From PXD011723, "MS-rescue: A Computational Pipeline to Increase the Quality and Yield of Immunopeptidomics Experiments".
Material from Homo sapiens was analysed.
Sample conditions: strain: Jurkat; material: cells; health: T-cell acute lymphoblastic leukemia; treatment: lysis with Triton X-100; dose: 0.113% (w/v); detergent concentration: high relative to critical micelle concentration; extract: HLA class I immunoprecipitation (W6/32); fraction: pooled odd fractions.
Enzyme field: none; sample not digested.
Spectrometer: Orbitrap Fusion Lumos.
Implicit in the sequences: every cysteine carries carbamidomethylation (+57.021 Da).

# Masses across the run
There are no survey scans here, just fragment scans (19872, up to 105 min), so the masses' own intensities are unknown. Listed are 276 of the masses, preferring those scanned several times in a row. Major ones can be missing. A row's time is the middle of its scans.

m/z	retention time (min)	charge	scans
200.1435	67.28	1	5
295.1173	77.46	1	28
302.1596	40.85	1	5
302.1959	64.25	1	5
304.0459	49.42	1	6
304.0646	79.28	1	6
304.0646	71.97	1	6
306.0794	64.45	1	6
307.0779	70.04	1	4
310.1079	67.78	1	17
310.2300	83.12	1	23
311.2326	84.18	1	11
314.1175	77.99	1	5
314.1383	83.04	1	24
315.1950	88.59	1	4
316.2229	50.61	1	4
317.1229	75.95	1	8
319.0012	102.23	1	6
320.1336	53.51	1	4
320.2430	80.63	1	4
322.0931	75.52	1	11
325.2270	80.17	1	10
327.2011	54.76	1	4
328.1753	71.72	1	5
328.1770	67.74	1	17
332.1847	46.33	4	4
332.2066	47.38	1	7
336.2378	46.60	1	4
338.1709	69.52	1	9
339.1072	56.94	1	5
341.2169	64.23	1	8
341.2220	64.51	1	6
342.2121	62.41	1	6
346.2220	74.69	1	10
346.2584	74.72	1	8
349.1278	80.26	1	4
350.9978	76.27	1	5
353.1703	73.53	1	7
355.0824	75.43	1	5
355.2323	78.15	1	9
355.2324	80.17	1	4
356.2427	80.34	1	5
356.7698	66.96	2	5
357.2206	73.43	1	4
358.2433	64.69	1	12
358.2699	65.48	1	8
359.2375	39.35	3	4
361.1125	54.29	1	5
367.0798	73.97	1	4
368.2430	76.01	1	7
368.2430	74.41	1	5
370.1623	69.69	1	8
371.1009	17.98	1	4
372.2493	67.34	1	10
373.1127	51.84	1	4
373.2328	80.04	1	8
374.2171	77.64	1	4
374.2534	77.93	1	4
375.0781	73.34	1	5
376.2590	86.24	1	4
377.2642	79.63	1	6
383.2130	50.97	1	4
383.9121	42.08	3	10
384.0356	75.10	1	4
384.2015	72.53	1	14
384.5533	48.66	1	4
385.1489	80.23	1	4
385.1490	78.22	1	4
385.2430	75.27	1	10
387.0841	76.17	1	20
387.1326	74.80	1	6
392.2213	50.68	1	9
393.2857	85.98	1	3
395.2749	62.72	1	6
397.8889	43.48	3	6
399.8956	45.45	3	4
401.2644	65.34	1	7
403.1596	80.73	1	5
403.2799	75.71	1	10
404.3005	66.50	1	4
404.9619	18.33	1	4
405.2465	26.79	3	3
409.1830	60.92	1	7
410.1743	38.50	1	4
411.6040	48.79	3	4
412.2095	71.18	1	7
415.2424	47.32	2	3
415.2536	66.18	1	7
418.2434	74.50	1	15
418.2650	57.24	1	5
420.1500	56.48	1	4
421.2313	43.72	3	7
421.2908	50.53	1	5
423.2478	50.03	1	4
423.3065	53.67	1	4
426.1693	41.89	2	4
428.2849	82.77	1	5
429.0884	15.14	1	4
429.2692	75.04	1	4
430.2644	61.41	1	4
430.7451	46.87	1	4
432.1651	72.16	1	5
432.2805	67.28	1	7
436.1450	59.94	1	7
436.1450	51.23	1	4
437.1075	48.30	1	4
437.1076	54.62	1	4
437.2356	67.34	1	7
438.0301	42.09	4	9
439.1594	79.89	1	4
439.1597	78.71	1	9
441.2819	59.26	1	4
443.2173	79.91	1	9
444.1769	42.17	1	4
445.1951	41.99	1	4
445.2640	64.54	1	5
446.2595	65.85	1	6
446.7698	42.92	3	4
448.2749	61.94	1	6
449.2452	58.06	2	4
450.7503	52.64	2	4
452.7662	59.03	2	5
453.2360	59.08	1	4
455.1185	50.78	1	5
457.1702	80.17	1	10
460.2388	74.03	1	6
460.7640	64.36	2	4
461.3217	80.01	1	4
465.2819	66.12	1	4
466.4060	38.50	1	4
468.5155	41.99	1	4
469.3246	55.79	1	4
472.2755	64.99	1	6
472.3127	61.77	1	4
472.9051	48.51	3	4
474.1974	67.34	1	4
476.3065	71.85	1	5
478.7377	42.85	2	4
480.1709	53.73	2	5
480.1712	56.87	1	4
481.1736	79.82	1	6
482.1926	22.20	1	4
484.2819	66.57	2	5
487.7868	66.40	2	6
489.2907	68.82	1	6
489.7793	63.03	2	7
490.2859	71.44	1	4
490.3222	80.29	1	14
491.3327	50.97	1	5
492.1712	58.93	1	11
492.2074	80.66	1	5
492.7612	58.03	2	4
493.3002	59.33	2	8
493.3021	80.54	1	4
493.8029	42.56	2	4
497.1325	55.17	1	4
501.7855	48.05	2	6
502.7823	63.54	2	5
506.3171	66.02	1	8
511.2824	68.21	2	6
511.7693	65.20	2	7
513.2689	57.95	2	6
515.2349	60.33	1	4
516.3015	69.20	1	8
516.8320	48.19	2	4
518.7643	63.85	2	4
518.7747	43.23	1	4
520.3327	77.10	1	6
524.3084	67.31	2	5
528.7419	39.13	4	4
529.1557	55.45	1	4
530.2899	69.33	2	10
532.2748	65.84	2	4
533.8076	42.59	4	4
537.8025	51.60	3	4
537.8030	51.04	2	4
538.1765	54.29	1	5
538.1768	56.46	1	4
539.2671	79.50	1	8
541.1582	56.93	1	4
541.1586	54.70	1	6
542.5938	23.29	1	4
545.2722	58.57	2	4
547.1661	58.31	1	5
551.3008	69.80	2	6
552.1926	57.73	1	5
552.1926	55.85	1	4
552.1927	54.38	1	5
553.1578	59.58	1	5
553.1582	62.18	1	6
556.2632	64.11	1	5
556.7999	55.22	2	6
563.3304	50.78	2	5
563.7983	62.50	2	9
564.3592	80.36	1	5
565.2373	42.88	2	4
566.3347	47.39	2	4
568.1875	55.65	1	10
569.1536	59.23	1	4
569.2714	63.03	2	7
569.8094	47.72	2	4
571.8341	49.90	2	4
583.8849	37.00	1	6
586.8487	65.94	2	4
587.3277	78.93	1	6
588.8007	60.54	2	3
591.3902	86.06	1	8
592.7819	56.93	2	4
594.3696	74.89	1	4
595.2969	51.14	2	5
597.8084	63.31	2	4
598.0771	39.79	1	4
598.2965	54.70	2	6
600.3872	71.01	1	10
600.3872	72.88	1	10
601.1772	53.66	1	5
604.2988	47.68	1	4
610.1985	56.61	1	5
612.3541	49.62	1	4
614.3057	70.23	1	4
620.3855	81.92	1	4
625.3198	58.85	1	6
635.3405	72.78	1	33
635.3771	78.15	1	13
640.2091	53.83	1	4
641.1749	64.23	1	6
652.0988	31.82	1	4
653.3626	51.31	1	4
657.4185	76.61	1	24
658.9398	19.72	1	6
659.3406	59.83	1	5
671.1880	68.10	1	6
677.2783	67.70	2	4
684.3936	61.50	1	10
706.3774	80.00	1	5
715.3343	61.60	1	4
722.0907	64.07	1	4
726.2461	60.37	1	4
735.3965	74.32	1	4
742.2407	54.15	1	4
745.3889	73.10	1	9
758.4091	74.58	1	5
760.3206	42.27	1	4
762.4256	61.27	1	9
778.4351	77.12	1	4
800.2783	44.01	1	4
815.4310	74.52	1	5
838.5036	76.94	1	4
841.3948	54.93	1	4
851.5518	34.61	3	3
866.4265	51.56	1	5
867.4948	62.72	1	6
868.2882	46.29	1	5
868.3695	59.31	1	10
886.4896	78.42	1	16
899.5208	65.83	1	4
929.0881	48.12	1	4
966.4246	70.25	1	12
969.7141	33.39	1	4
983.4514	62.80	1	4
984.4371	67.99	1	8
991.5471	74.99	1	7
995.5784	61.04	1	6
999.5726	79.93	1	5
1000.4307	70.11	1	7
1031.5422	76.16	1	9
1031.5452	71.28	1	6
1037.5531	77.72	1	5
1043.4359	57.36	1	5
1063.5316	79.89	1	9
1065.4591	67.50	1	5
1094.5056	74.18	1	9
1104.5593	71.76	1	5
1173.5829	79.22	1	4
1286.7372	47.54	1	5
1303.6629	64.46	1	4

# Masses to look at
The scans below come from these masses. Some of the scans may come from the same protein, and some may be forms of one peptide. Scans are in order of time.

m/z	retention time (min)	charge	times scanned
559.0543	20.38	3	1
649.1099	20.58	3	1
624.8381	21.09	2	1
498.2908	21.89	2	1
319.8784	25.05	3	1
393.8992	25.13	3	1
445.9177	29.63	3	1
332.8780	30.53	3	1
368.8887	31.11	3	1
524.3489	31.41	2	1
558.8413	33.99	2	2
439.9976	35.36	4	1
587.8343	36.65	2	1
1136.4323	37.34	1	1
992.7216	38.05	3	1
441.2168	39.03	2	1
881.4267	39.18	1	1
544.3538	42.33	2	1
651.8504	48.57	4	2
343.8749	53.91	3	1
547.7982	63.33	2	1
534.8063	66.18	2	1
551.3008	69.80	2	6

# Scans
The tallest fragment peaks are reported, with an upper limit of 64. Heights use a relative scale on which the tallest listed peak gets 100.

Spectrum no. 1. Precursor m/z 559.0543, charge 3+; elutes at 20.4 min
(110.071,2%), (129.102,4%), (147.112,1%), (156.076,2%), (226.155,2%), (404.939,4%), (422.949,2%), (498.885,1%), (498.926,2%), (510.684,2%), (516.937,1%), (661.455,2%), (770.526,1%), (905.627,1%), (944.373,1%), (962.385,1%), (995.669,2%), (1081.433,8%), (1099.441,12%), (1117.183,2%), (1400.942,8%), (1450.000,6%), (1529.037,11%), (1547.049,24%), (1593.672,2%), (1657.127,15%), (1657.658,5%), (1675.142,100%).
Fragment assignments:
m/z 129.102: y1-H2O
m/z 147.112: y1
m/z 226.155: b2
m/z 661.455: y12 2+
m/z 770.526: y7
m/z 905.627: b8
m/z 995.669: y9
m/z 1400.942: b13
m/z 1450.000: y13
m/z 1529.037: b14
m/z 1547.049: y14
m/z 1675.142: parent
Rank 1: KPKVVKPKKAAPKKK, probability 0.99
Protein: Histone H1.2 (H1-2, P16403)

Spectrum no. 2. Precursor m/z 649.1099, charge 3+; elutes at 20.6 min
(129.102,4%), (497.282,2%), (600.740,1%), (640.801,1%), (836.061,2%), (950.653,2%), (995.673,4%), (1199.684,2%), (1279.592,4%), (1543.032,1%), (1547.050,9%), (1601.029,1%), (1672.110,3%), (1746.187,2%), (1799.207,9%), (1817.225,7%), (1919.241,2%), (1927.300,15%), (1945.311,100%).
Relative to scan 1, this peptide measures about 270.17 Da heavier. The peaks in common include that scan's y9 and y14. Moved by the same mass: that scan's b14 to 1799.207 (b17 here).
Fragment assignments:
m/z 129.102: y1-H2O
m/z 836.061: b16 2+
m/z 950.653: b9
m/z 995.673: y9
m/z 1543.032: b15
m/z 1547.050: y14
m/z 1746.187: y16
m/z 1799.207: b17
m/z 1817.225: y17
m/z 1945.311: parent
Rank 1: KAAKPKVVKPKKAAPKKK, probability 0.90
Protein: Histone H1.2 (H1-2, P16403)

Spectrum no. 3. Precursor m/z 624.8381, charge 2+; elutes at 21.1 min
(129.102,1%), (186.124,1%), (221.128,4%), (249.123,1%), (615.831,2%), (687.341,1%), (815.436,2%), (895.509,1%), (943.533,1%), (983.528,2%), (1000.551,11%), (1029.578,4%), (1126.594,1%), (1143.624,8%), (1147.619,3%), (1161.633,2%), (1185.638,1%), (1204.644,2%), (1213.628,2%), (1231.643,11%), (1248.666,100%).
Fragment assignments:
m/z 221.128: a2
m/z 249.123: b2
m/z 615.831: parent-H2O 2+
m/z 687.341: y7
m/z 815.436: y8
m/z 943.533: y9
m/z 983.528: y10-NH3
m/z 1000.551: y10
m/z 1029.578: b10
m/z 1126.594: b11-NH3
m/z 1143.624: b11
m/z 1147.619: y11
m/z 1248.666: parent
Rank 1: TFGKKKGPNANS, probability 0.99
Protein: Ubiquitin-like FUBI-ribosomal protein eS30 fusion protein (FAU, P62861)

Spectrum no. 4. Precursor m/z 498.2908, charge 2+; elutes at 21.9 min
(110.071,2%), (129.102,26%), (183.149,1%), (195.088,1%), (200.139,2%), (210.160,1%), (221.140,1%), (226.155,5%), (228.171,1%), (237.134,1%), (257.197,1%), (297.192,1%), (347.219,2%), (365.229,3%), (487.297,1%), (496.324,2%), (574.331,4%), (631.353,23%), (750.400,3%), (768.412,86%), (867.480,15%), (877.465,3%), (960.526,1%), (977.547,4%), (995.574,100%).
Fragment assignments:
m/z 110.071: immonium H
m/z 195.088: int HG
m/z 210.160: b2-H2O
m/z 228.171: b2
m/z 237.134: int VH
m/z 347.219: b3-H2O
m/z 365.229: b3
m/z 487.297: y5
m/z 574.331: y6
m/z 631.353: y7
m/z 750.400: y8-H2O
m/z 768.412: y8
m/z 867.480: y9
m/z 995.574: parent
Rank 1: KVHGSLARAG, probability 0.99
Protein: Ubiquitin-like FUBI-ribosomal protein eS30 fusion protein (FAU, P62861)

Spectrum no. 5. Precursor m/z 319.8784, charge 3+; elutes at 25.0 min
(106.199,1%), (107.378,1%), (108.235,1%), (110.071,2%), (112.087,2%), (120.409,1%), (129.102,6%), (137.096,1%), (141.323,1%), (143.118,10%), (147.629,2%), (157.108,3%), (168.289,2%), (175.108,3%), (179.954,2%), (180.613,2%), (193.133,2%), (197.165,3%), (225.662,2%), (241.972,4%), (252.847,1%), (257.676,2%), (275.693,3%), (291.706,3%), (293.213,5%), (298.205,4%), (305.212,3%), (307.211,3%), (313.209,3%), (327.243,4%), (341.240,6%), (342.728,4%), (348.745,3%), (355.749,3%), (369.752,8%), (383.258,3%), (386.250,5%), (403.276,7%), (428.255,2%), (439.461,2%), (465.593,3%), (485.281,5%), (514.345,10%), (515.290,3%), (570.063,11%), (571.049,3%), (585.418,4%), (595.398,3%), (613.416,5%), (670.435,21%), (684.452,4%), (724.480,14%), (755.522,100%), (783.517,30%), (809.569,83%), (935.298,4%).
Fragment assignments:
m/z 112.087: immonium R-NH3
m/z 175.108: y2
m/z 257.676: b4 2+
m/z 298.205: b5-H2O 2+
m/z 307.211: b5 2+
m/z 383.258: b7-H2O 2+
m/z 386.250: b3
m/z 514.345: b4
m/z 585.418: a5
m/z 595.398: b5-H2O
m/z 613.416: b5
m/z 670.435: b6
m/z 755.522: a7
m/z 783.517: b7
Rank 1: RTKKVGIVG, probability 0.99
Protein: Large ribosomal subunit protein eL43 (RPL37A, P61513)

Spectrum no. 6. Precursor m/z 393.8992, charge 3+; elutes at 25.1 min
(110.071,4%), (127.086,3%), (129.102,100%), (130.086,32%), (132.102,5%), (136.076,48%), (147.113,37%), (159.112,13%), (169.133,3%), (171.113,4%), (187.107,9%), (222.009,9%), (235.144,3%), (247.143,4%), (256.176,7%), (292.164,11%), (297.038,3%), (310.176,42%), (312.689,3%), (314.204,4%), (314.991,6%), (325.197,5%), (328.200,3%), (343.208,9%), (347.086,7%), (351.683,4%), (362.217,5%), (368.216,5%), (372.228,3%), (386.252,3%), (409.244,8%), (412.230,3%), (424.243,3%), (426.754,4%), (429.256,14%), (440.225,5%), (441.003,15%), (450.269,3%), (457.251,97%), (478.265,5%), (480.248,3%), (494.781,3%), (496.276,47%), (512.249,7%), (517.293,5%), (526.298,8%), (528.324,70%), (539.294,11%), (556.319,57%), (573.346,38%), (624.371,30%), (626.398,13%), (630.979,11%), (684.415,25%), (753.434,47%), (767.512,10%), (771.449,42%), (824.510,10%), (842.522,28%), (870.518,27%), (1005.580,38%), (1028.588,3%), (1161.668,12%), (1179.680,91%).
Fragment assignments:
m/z 129.102: y1-H2O
m/z 130.086: y1-NH3
m/z 136.076: immonium Y
m/z 147.113: y1
m/z 159.112: int VS-CO
m/z 187.107: int VS
m/z 256.176: b2
m/z 292.164: y2-H2O
m/z 310.176: y2
m/z 312.689: y5 2+
m/z 325.197: b3-H2O
m/z 343.208: b3
m/z 409.244: y3
m/z 426.754: b8-H2O 2+
m/z 429.256: a4
m/z 440.225: b4-NH3
m/z 457.251: b4
m/z 478.265: y4-H2O
m/z 496.276: y4
m/z 517.293: b9 2+
m/z 528.324: a5
m/z 539.294: b5-NH3
m/z 556.319: b5
m/z 624.371: y5
m/z 684.415: b6
m/z 753.434: b7-H2O
m/z 771.449: b7
m/z 842.522: a8
m/z 870.518: b8
m/z 1005.580: y9-H2O
m/z 1179.680: parent
Rank 1: RVSNVKSVYK, probability 0.99
Protein: DNA replication licensing factor MCM4 (MCM4, P33991)

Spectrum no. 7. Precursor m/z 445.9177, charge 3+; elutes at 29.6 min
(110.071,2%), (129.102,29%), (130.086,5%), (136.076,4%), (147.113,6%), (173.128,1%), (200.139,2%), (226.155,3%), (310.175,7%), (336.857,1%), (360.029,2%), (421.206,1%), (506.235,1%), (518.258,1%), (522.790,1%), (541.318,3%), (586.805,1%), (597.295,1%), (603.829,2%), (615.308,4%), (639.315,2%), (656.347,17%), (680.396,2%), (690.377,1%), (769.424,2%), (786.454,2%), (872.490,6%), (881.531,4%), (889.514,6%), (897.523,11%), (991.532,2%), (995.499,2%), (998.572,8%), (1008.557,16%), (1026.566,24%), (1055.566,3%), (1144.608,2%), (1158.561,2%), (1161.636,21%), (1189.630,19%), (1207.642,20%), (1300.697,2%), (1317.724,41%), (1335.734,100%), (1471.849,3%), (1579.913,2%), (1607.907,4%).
Fragment assignments:
m/z 129.102: y1-H2O
m/z 130.086: y1-NH3
m/z 136.076: immonium Y
m/z 147.113: y1
m/z 310.175: y2
m/z 421.206: y3-H2O
m/z 541.318: b4
m/z 586.805: b9-NH3 2+
m/z 639.315: b5-NH3
m/z 656.347: b5
m/z 680.396: y5
m/z 769.424: b6
m/z 897.523: b7
m/z 998.572: a8
m/z 1008.557: b8-H2O
m/z 1026.566: b8
m/z 1161.636: a9
m/z 1189.630: b9
m/z 1335.734: parent
Rank 1: RLRDDIKEYK, probability 0.99
Protein: Protein bicaudal D homolog 2 (BICD2, Q8TD16)

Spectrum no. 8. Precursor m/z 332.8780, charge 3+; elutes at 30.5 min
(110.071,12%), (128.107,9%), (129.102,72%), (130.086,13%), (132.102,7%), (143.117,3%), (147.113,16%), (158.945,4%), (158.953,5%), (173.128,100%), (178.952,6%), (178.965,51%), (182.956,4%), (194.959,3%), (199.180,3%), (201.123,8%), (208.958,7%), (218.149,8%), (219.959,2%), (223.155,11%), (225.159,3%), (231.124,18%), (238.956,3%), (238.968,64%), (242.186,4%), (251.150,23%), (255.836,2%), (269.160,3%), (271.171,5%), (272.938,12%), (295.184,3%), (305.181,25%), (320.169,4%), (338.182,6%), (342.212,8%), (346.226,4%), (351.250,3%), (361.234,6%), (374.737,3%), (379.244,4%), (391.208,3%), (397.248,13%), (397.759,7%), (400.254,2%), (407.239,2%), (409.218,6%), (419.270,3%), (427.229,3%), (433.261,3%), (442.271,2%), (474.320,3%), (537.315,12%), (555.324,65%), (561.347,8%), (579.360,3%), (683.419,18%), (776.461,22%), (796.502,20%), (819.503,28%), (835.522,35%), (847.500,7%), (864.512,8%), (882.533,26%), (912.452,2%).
Fragment assignments:
m/z 110.071: immonium H
m/z 129.102: y1-H2O
m/z 130.086: y1-NH3
m/z 147.113: y1
m/z 173.128: a2
m/z 201.123: b2
m/z 218.149: y2
m/z 269.160: y5-H2O 2+
m/z 305.181: y3
m/z 320.169: int HLS-H2O
m/z 338.182: int HLS
m/z 342.212: y6 2+
m/z 379.244: int LKH
m/z 400.254: y4-H2O
m/z 409.218: int HLSA
m/z 537.315: y5-H2O
m/z 555.324: y5
m/z 561.347: b5-H2O
m/z 579.360: b5
m/z 683.419: y6
m/z 796.502: y7
Rank 1: SILKHLSAK, probability 0.99
Protein: PHD finger protein 12 (PHF12, Q96QT6)

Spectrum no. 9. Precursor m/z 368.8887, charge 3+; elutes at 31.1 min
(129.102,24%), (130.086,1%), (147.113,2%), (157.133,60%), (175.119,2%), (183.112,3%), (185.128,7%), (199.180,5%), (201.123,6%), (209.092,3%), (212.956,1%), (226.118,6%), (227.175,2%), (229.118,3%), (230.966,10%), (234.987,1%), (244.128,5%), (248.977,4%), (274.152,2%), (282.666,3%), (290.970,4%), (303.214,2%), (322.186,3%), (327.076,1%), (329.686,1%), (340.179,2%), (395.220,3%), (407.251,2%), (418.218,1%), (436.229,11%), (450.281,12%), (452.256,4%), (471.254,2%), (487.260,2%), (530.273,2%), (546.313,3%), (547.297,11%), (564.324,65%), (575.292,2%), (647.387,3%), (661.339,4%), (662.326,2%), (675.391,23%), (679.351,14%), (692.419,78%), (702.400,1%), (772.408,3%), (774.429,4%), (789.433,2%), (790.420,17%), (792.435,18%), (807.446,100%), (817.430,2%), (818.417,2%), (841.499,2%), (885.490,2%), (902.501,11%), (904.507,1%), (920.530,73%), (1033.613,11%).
Fragment assignments:
m/z 129.102: y1-H2O
m/z 130.086: y1-NH3
m/z 147.113: y1
m/z 157.133: a2
m/z 185.128: b2
m/z 199.180: int IL-CO
m/z 201.123: int LD-CO
m/z 227.175: int IL
m/z 229.118: int LD
m/z 244.128: int DK
m/z 274.152: y4-NH3 2+
m/z 282.666: y4 2+
m/z 303.214: y2
m/z 395.220: y6-H2O 2+
m/z 418.218: int NFR
m/z 450.281: y3
m/z 452.256: y7-NH3 2+
m/z 471.254: int LDKN
m/z 546.313: y4-H2O
m/z 547.297: y4-NH3
m/z 564.324: y4
m/z 675.391: y5-NH3
m/z 692.419: y5
m/z 789.433: y6-H2O
m/z 790.420: y6-NH3
m/z 807.446: y6
m/z 920.530: y7
m/z 1033.613: y8
Rank 1: AILDKNFRK, probability 0.99
Protein: General transcription factor 3C polypeptide 3 (GTF3C3, Q9Y5Q9)

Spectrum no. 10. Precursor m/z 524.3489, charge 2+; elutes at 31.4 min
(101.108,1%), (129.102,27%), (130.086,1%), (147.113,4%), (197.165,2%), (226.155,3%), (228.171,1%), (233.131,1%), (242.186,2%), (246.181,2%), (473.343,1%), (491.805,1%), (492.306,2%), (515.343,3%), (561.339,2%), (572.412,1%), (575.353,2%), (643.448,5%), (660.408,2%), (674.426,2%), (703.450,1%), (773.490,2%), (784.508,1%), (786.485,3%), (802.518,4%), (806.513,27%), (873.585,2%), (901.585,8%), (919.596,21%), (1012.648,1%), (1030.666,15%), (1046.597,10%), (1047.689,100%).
Fragment assignments:
m/z 101.108: a1
m/z 129.102: y1-H2O
m/z 130.086: y1-NH3
m/z 147.113: y1
m/z 228.171: y2-H2O
m/z 242.186: b2
m/z 246.181: y2
m/z 473.343: y4
m/z 515.343: parent-H2O 2+
m/z 572.412: y5
m/z 575.353: b5
m/z 643.448: y6
m/z 703.450: b6
m/z 784.508: b7-H2O
m/z 802.518: b7
m/z 806.513: y7
m/z 873.585: a8
m/z 901.585: b8
m/z 919.596: y8
m/z 1047.689: parent
Rank 1: KLYAVKVVK, probability 0.99
Protein: Serine/threonine-protein kinase greatwall (MASTL, Q96GX5)

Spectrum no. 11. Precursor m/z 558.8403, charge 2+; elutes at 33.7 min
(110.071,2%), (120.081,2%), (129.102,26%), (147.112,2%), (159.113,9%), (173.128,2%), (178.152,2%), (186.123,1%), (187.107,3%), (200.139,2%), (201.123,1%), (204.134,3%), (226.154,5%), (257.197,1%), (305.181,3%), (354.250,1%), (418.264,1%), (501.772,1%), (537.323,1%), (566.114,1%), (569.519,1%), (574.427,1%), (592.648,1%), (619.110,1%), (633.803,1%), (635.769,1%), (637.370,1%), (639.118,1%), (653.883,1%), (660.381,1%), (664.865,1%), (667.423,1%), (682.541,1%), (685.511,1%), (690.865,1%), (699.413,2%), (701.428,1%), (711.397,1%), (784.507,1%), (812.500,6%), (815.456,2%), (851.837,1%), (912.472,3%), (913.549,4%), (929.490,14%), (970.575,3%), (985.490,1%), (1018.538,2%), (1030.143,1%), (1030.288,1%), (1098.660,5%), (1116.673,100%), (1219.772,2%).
Fragment assignments:
m/z 129.102: y1-H2O
m/z 147.112: y1
m/z 173.128: a2
m/z 186.123: y2-H2O
m/z 187.107: y2-NH3
m/z 201.123: b2
m/z 204.134: y2
m/z 305.181: y3
m/z 418.264: y4
m/z 699.413: b6
m/z 784.507: a7
m/z 812.500: b7
m/z 913.549: b8
m/z 970.575: b9
m/z 1116.673: parent
Rank 1: TVRTQILTGK, probability 0.90
Protein: Integral membrane protein 2A (ITM2A, O43736)

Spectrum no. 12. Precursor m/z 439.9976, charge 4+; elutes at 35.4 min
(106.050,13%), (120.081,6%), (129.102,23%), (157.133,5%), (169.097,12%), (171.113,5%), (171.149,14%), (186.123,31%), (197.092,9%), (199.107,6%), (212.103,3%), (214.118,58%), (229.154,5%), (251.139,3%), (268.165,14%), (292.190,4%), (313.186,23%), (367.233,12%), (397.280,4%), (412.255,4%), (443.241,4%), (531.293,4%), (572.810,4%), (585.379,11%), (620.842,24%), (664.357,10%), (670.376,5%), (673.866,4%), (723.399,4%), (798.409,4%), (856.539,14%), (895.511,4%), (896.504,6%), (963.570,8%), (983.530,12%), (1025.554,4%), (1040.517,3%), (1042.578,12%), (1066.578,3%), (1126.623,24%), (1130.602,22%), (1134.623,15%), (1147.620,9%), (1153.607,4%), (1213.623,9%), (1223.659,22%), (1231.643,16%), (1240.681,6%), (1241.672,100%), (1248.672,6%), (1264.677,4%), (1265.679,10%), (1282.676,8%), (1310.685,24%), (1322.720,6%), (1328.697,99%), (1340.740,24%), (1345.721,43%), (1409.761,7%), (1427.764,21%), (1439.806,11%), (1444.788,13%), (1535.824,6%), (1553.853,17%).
Fragment assignments:
m/z 106.050: y1
m/z 120.081: immonium F
m/z 171.113: int PT-CO
m/z 186.123: a2
m/z 197.092: b2-NH3
m/z 199.107: int PT
m/z 212.103: int PN
m/z 214.118: b2
m/z 313.186: b3
m/z 412.255: b4
m/z 531.293: int PTFGK
m/z 664.357: y13-H2O 2+
m/z 798.409: y8-NH3
m/z 983.530: y10-NH3
m/z 1130.602: y11-NH3
m/z 1147.620: y11
m/z 1231.643: y12-NH3
m/z 1248.672: y12
m/z 1328.697: y13-NH3
m/z 1345.721: y13
m/z 1427.764: y14-NH3
m/z 1444.788: y14
Rank 1: VNVVPTFGKKKGPNANS, probability 0.90
Protein: Ubiquitin-like FUBI-ribosomal protein eS30 fusion protein (FAU, P62861)

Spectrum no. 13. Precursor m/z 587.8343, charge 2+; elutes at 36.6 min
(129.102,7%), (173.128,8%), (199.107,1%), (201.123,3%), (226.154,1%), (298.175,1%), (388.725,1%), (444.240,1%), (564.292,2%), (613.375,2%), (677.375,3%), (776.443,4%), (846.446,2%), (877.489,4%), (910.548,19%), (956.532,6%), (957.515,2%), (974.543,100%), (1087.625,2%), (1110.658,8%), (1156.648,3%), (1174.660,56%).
Fragment assignments:
m/z 129.102: y1-H2O
m/z 173.128: a2
m/z 199.107: int PT
m/z 201.123: b2
m/z 298.175: b3
m/z 388.725: y6 2+
m/z 564.292: y4
m/z 613.375: y5-CH4SO
m/z 677.375: y5
m/z 776.443: y6
m/z 877.489: y7
m/z 910.548: y8-CH4SO
m/z 956.532: y8-H2O
m/z 957.515: y8-NH3
m/z 974.543: y8
m/z 1087.625: y9
m/z 1174.660: parent
Rank 1: SLPTVIM(ox)RNK, probability 0.99
Protein: A-kinase anchor protein 13 (AKAP13, Q12802)

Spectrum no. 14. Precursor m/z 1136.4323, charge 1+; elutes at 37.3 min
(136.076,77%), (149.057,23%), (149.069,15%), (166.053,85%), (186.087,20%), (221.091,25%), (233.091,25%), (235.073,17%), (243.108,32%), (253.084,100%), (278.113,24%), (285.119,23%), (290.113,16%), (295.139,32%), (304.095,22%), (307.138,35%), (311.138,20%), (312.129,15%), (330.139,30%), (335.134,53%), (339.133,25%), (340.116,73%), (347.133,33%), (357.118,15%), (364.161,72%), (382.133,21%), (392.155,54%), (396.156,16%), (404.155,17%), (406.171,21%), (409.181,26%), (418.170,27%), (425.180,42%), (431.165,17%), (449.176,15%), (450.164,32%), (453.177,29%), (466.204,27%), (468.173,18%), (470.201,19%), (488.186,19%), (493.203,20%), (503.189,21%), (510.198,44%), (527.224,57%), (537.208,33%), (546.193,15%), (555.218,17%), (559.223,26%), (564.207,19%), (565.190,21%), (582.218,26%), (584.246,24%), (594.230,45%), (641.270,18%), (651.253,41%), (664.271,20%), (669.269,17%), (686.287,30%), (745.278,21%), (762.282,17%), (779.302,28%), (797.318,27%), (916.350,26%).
Fragment assignments:
m/z 136.076: immonium Y
m/z 166.053: y1
m/z 186.087: int GQ
m/z 221.091: b2
m/z 235.073: y2-H2O
m/z 243.108: int GGQ
m/z 253.084: y2
m/z 278.113: b3
m/z 307.138: a4
m/z 330.139: int GGQS
m/z 335.134: b4
m/z 340.116: y3
m/z 364.161: a5
m/z 392.155: b5
m/z 406.171: int YGGQ
m/z 450.164: y4-H2O
m/z 468.173: y4
m/z 527.224: a6
m/z 537.208: b6-H2O
m/z 555.218: b6
m/z 564.207: y6-H2O
m/z 565.190: y6-NH3
m/z 582.218: y6
m/z 594.230: b7-H2O
m/z 651.253: b8-H2O
m/z 745.278: y7
m/z 779.302: b9-H2O
m/z 797.318: b9
m/z 916.350: y10
Rank 1: GYGGGYGGQSSM(ox), probability 0.99
Protein: Heterogeneous nuclear ribonucleoprotein H (HNRNPH1, P31943) (or a close relative)

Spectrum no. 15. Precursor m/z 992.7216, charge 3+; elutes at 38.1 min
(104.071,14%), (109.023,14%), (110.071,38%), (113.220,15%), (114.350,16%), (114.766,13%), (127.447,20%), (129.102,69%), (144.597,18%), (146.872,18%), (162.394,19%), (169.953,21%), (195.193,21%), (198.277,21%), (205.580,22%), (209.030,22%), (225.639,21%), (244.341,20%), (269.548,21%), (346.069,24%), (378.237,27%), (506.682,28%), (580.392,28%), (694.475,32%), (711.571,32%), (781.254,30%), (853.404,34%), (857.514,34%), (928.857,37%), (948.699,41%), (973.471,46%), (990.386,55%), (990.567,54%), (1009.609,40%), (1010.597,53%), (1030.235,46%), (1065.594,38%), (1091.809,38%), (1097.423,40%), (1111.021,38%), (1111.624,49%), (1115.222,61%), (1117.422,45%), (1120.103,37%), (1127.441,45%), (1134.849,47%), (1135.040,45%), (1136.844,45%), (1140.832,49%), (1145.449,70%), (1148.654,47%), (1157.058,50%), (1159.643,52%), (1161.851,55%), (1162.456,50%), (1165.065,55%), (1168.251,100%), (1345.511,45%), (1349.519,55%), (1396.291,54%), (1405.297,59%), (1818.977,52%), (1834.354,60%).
Fragment assignments: none
Rank 1: unknown

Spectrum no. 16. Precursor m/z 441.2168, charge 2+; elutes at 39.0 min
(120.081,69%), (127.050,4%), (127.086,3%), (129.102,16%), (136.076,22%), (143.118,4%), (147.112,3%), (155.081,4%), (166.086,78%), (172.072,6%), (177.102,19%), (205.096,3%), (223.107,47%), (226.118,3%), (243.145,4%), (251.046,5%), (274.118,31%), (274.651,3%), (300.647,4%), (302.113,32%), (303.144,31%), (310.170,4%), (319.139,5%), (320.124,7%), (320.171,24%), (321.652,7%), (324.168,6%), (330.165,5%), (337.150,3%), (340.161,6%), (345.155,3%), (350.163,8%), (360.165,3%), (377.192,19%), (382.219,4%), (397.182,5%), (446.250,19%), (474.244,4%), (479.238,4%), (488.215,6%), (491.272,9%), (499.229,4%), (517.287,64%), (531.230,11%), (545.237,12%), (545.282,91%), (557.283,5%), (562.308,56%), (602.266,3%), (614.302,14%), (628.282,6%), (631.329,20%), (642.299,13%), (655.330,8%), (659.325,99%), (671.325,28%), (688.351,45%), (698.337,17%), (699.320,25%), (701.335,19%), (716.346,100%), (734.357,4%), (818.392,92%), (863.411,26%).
Fragment assignments:
m/z 120.081: immonium F
m/z 127.086: int GP-CO
m/z 136.076: immonium Y
m/z 155.081: int GP
m/z 166.086: y1
m/z 172.072: int NG
m/z 205.096: y2-H2O
m/z 223.107: y2
m/z 226.118: int GPA
m/z 303.144: b2-NH3
m/z 319.139: y3-H2O
m/z 320.124: y3-NH3
m/z 320.171: b2
m/z 321.652: b6-NH3 2+
m/z 330.165: b6 2+
m/z 337.150: y3
m/z 340.161: int GPAN
m/z 350.163: b7-NH3 2+
m/z 360.165: b3-NH3
m/z 377.192: b3
m/z 382.219: int RGPA
m/z 446.250: a4
m/z 474.244: b4
m/z 488.215: y5-NH3
m/z 517.287: a5
m/z 545.237: y6-NH3
m/z 545.282: b5
m/z 631.329: a6
m/z 642.299: b6-NH3
m/z 659.325: b6
m/z 688.351: a7
m/z 698.337: b7-H2O
m/z 699.320: b7-NH3
m/z 701.335: y7-NH3
m/z 716.346: b7
Rank 1: YRGPANGF, probability 0.99
Protein: Caprin-1 (CAPRIN1, Q14444)

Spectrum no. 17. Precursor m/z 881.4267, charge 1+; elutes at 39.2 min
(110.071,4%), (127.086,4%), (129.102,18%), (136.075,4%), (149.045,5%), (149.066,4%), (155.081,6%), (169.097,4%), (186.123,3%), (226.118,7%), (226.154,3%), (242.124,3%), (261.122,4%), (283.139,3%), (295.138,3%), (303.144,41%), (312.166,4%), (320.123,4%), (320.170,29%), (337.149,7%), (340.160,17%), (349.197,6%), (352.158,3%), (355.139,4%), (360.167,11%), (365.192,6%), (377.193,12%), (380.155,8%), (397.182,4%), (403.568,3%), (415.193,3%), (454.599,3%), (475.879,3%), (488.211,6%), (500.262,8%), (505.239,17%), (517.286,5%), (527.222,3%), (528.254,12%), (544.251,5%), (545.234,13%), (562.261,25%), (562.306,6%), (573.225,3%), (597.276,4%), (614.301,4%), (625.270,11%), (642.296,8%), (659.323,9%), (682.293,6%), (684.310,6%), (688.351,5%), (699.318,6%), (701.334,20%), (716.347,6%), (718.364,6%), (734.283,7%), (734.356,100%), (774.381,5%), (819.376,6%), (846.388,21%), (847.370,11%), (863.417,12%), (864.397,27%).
The same neutral mass as scan 16, in a different charge state and at about the same time. Shared peaks include scan 16's b2, b3, b6, b7 and y3.
Fragment assignments:
m/z 136.075: immonium Y
m/z 226.118: int GPA
m/z 283.139: int PAN
m/z 320.170: b2
m/z 337.149: y3
m/z 340.160: int GPAN
m/z 349.197: a3
m/z 377.193: b3
m/z 488.211: y5-NH3
m/z 505.239: y5
m/z 528.254: b5-NH3
m/z 545.234: y6-NH3
m/z 562.261: y6
m/z 642.296: b6-NH3
m/z 659.323: b6
m/z 688.351: a7
m/z 699.318: b7-NH3
m/z 701.334: y7-NH3
m/z 716.347: b7
m/z 718.364: y7
m/z 863.417: parent-H2O
m/z 864.397: parent-NH3
Rank 1: YRGPANGF, probability 0.99
Protein: Caprin-1 (CAPRIN1, Q14444)

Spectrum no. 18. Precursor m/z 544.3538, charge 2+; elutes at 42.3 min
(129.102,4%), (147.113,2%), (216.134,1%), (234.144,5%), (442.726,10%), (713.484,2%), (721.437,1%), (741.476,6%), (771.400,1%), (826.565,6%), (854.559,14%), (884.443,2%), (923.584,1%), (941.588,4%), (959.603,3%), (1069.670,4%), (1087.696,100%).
Fragment assignments:
m/z 129.102: y1-H2O
m/z 147.113: y1
m/z 216.134: y2-H2O
m/z 234.144: y2
m/z 713.484: a6
m/z 741.476: b6
m/z 826.565: a7
m/z 854.559: b7
m/z 923.584: b8-H2O
m/z 941.588: b8
m/z 959.603: y8
m/z 1087.696: parent
Rank 1: KVRFPLISK, probability 0.99
Protein: Kelch-like protein 7 (KLHL7, Q8IXQ5)

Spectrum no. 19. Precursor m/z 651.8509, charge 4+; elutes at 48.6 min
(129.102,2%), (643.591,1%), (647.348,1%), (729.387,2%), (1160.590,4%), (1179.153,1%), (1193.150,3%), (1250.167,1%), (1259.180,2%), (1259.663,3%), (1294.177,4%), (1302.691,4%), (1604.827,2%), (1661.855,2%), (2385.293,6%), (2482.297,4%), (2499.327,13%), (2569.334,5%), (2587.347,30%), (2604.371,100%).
Compared with scan 3, the neutral mass is about 1355.71 Da heavier. Moved by the same mass: that scan's b2 to 1604.827 (b13 here), b10 to 2385.293 (b21 here), b11 to 2499.327 (b22 here).
Fragment assignments:
m/z 647.348: parent-H2O 4+
m/z 729.387: b12 2+
m/z 1160.590: b9
m/z 1193.150: b21 2+
m/z 1250.167: b22 2+
m/z 1259.663: b10
m/z 1302.691: parent 2+
m/z 1604.827: b13
m/z 1661.855: b14
m/z 2385.293: b21
m/z 2482.297: b22-NH3
m/z 2499.327: b22
m/z 2604.371: parent
Rank 1: (pyro)-QYNRRFVNVVPTFGKKKGPNANS, probability 0.90
Protein: Ubiquitin-like FUBI-ribosomal protein eS30 fusion protein (FAU, P62861)

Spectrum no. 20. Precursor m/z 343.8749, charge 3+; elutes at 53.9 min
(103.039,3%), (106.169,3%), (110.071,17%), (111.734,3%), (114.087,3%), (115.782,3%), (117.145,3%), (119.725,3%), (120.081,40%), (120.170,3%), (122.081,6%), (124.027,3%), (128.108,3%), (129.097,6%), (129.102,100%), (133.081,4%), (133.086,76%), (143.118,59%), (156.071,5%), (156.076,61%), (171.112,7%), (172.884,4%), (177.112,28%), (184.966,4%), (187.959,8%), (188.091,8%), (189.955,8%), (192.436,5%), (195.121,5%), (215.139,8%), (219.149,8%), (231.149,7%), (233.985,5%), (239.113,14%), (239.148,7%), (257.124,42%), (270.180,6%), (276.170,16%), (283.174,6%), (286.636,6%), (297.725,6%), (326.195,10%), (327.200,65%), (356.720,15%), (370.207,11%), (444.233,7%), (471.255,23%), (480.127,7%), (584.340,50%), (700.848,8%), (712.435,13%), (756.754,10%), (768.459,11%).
Fragment assignments:
m/z 110.071: immonium H
m/z 120.081: immonium F
m/z 143.118: a2
m/z 156.076: y1
m/z 171.112: b2
m/z 215.139: int IT
m/z 239.113: y2-H2O
m/z 257.124: y2
m/z 276.170: int FK
m/z 356.720: y6 2+
m/z 370.207: y3
m/z 471.255: y4
m/z 584.340: y5
m/z 712.435: y6
Rank 1: AVFKITLTH, probability 0.99
Protein: Kinesin-like protein KIF13B (KIF13B, Q9NQT8)

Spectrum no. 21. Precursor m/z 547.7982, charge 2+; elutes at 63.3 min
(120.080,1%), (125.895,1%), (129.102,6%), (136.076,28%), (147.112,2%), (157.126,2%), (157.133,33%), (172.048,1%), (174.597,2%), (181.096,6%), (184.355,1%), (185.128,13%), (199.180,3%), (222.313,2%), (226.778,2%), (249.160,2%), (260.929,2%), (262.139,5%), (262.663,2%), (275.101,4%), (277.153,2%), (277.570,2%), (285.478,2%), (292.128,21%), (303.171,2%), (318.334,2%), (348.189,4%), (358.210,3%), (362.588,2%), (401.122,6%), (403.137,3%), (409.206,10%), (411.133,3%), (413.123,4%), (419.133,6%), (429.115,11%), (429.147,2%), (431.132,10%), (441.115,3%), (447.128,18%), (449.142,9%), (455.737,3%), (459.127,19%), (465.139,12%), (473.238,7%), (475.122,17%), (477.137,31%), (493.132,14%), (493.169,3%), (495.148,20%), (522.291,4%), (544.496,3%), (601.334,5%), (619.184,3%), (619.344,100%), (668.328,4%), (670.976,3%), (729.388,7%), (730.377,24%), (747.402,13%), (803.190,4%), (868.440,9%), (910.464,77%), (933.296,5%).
Fragment assignments:
m/z 120.080: immonium F
m/z 129.102: y1-H2O
m/z 136.076: immonium Y
m/z 147.112: y1
m/z 157.133: a2
m/z 185.128: b2
m/z 249.160: int LY-CO
m/z 262.139: y2
m/z 277.153: int LY
m/z 292.128: int YQ
m/z 348.189: b3
m/z 358.210: int PLF
m/z 409.206: y3
m/z 455.737: y7 2+
m/z 473.238: int PLFD
m/z 522.291: y4
m/z 601.334: y5-H2O
m/z 619.344: y5
m/z 729.388: y6-H2O
m/z 730.377: y6-NH3
m/z 747.402: y6
m/z 910.464: y7
Rank 1: ALYQPLFDK, probability 0.99
Protein: Nucleosome assembly protein 1-like 4 (NAP1L4, Q99733)

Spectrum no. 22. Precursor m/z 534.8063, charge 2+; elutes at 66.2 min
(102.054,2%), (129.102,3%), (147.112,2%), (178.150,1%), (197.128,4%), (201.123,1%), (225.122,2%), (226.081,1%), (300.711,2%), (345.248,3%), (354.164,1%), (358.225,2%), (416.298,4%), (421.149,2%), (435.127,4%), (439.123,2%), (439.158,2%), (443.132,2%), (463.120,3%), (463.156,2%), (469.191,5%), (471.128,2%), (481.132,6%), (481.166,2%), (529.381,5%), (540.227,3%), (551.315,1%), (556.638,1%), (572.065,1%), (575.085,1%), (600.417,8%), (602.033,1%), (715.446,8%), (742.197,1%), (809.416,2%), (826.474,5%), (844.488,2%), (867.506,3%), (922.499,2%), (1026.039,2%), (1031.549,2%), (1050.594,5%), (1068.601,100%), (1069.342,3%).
Fragment assignments:
m/z 102.054: immonium E
m/z 129.102: y1-H2O
m/z 147.112: y1
m/z 197.128: a2
m/z 225.122: b2
m/z 300.711: y5 2+
m/z 354.164: b3
m/z 358.225: y6 2+
m/z 416.298: y3
m/z 469.191: b4
m/z 529.381: y4
m/z 540.227: b5
m/z 600.417: y5
m/z 715.446: y6
m/z 809.416: b7
m/z 826.474: y7-H2O
m/z 844.488: y7
m/z 922.499: b8
m/z 1068.601: parent
Rank 1: (pyro)-QLEDAIRLK, probability 0.99
Protein: Protein bicaudal D homolog 2 (BICD2, Q8TD16) (or a close relative)

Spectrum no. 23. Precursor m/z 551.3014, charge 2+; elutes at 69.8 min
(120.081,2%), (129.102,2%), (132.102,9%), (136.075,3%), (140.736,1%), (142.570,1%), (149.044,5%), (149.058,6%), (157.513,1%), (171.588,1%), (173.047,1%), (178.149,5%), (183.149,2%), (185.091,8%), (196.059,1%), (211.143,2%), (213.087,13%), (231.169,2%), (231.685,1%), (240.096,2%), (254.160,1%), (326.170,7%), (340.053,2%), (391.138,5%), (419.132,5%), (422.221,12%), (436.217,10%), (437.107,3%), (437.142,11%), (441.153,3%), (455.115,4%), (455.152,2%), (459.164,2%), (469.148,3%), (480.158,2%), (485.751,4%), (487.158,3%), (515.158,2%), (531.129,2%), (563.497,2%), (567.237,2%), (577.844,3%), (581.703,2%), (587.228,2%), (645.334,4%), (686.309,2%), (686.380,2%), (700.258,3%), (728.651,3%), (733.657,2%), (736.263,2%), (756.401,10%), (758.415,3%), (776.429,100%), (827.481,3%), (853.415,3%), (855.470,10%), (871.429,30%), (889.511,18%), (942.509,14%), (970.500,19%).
Fragment assignments:
m/z 132.102: y1
m/z 136.075: immonium Y
m/z 183.149: int PL-CO
m/z 185.091: a2
m/z 211.143: int PL
m/z 213.087: b2
m/z 231.169: y2
m/z 254.160: int PR
m/z 326.170: b3
m/z 436.217: b7 2+
m/z 485.751: b8 2+
m/z 645.334: int PREYV
m/z 756.401: int PLPREY
m/z 758.415: y6-H2O
m/z 776.429: y6
m/z 853.415: b7-H2O
m/z 871.429: b7
m/z 889.511: y7
m/z 970.500: b8
Rank 1: DPLPREYVL, probability 0.98
Protein: Ubiquitin-associated and SH3 domain-containing protein B (UBASH3B, Q8TF42)

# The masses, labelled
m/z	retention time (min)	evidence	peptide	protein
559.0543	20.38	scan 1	KPKVVKPKKAAPKKK	H1-2
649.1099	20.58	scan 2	KAAKPKVVKPKKAAPKKK	H1-2
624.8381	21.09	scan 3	TFGKKKGPNANS	FAU
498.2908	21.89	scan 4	KVHGSLARAG	FAU
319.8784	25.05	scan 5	RTKKVGIVG	RPL37A
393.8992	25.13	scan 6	RVSNVKSVYK	MCM4
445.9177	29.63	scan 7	RLRDDIKEYK	BICD2
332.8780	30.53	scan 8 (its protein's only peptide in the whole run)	SILKHLSAK	PHF12 (rests on one peptide)
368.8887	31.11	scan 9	AILDKNFRK	GTF3C3
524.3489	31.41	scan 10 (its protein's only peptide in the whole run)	KLYAVKVVK	MASTL (rests on one peptide)
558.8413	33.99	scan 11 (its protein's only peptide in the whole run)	TVRTQILTGK	ITM2A (rests on one peptide)
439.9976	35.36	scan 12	VNVVPTFGKKKGPNANS	FAU
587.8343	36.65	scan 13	SLPTVIM(ox)RNK	AKAP13
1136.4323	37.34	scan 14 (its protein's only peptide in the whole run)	GYGGGYGGQSSM(ox)	HNRNPH1 (or a close relative) (rests on one peptide)
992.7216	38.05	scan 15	not assigned	-
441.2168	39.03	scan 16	YRGPANGF	CAPRIN1
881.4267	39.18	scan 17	YRGPANGF	CAPRIN1
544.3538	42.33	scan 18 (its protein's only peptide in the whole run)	KVRFPLISK	KLHL7 (rests on one peptide)
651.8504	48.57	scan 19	(pyro)-QYNRRFVNVVPTFGKKKGPNANS	FAU
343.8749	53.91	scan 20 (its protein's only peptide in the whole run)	AVFKITLTH	KIF13B (rests on one peptide)
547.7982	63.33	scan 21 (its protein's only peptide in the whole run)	ALYQPLFDK	NAP1L4 (rests on one peptide)
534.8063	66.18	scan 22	(pyro)-QLEDAIRLK	BICD2 (or a close relative)
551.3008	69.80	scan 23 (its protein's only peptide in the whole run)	DPLPREYVL	UBASH3B (rests on one peptide)

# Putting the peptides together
- Scans 1 and 2: 2 peptides of Histone H1.2 (H1-2, P16403). These scans cover residues 196-213 of its 213 residues.
- Scans 3, 4, 12 and 19: 4 peptides of Ubiquitin-like FUBI-ribosomal protein eS30 fusion protein (FAU, P62861). These scans cover residues 75-84 and 111-133 of its 133 residues.
- Scans 7 and 22: 2 peptides of Protein bicaudal D homolog 2 (BICD2, Q8TD16). These scans cover residues 162-171 and 225-233 of its 824 residues. 1 of the peptides could also come from a close relative.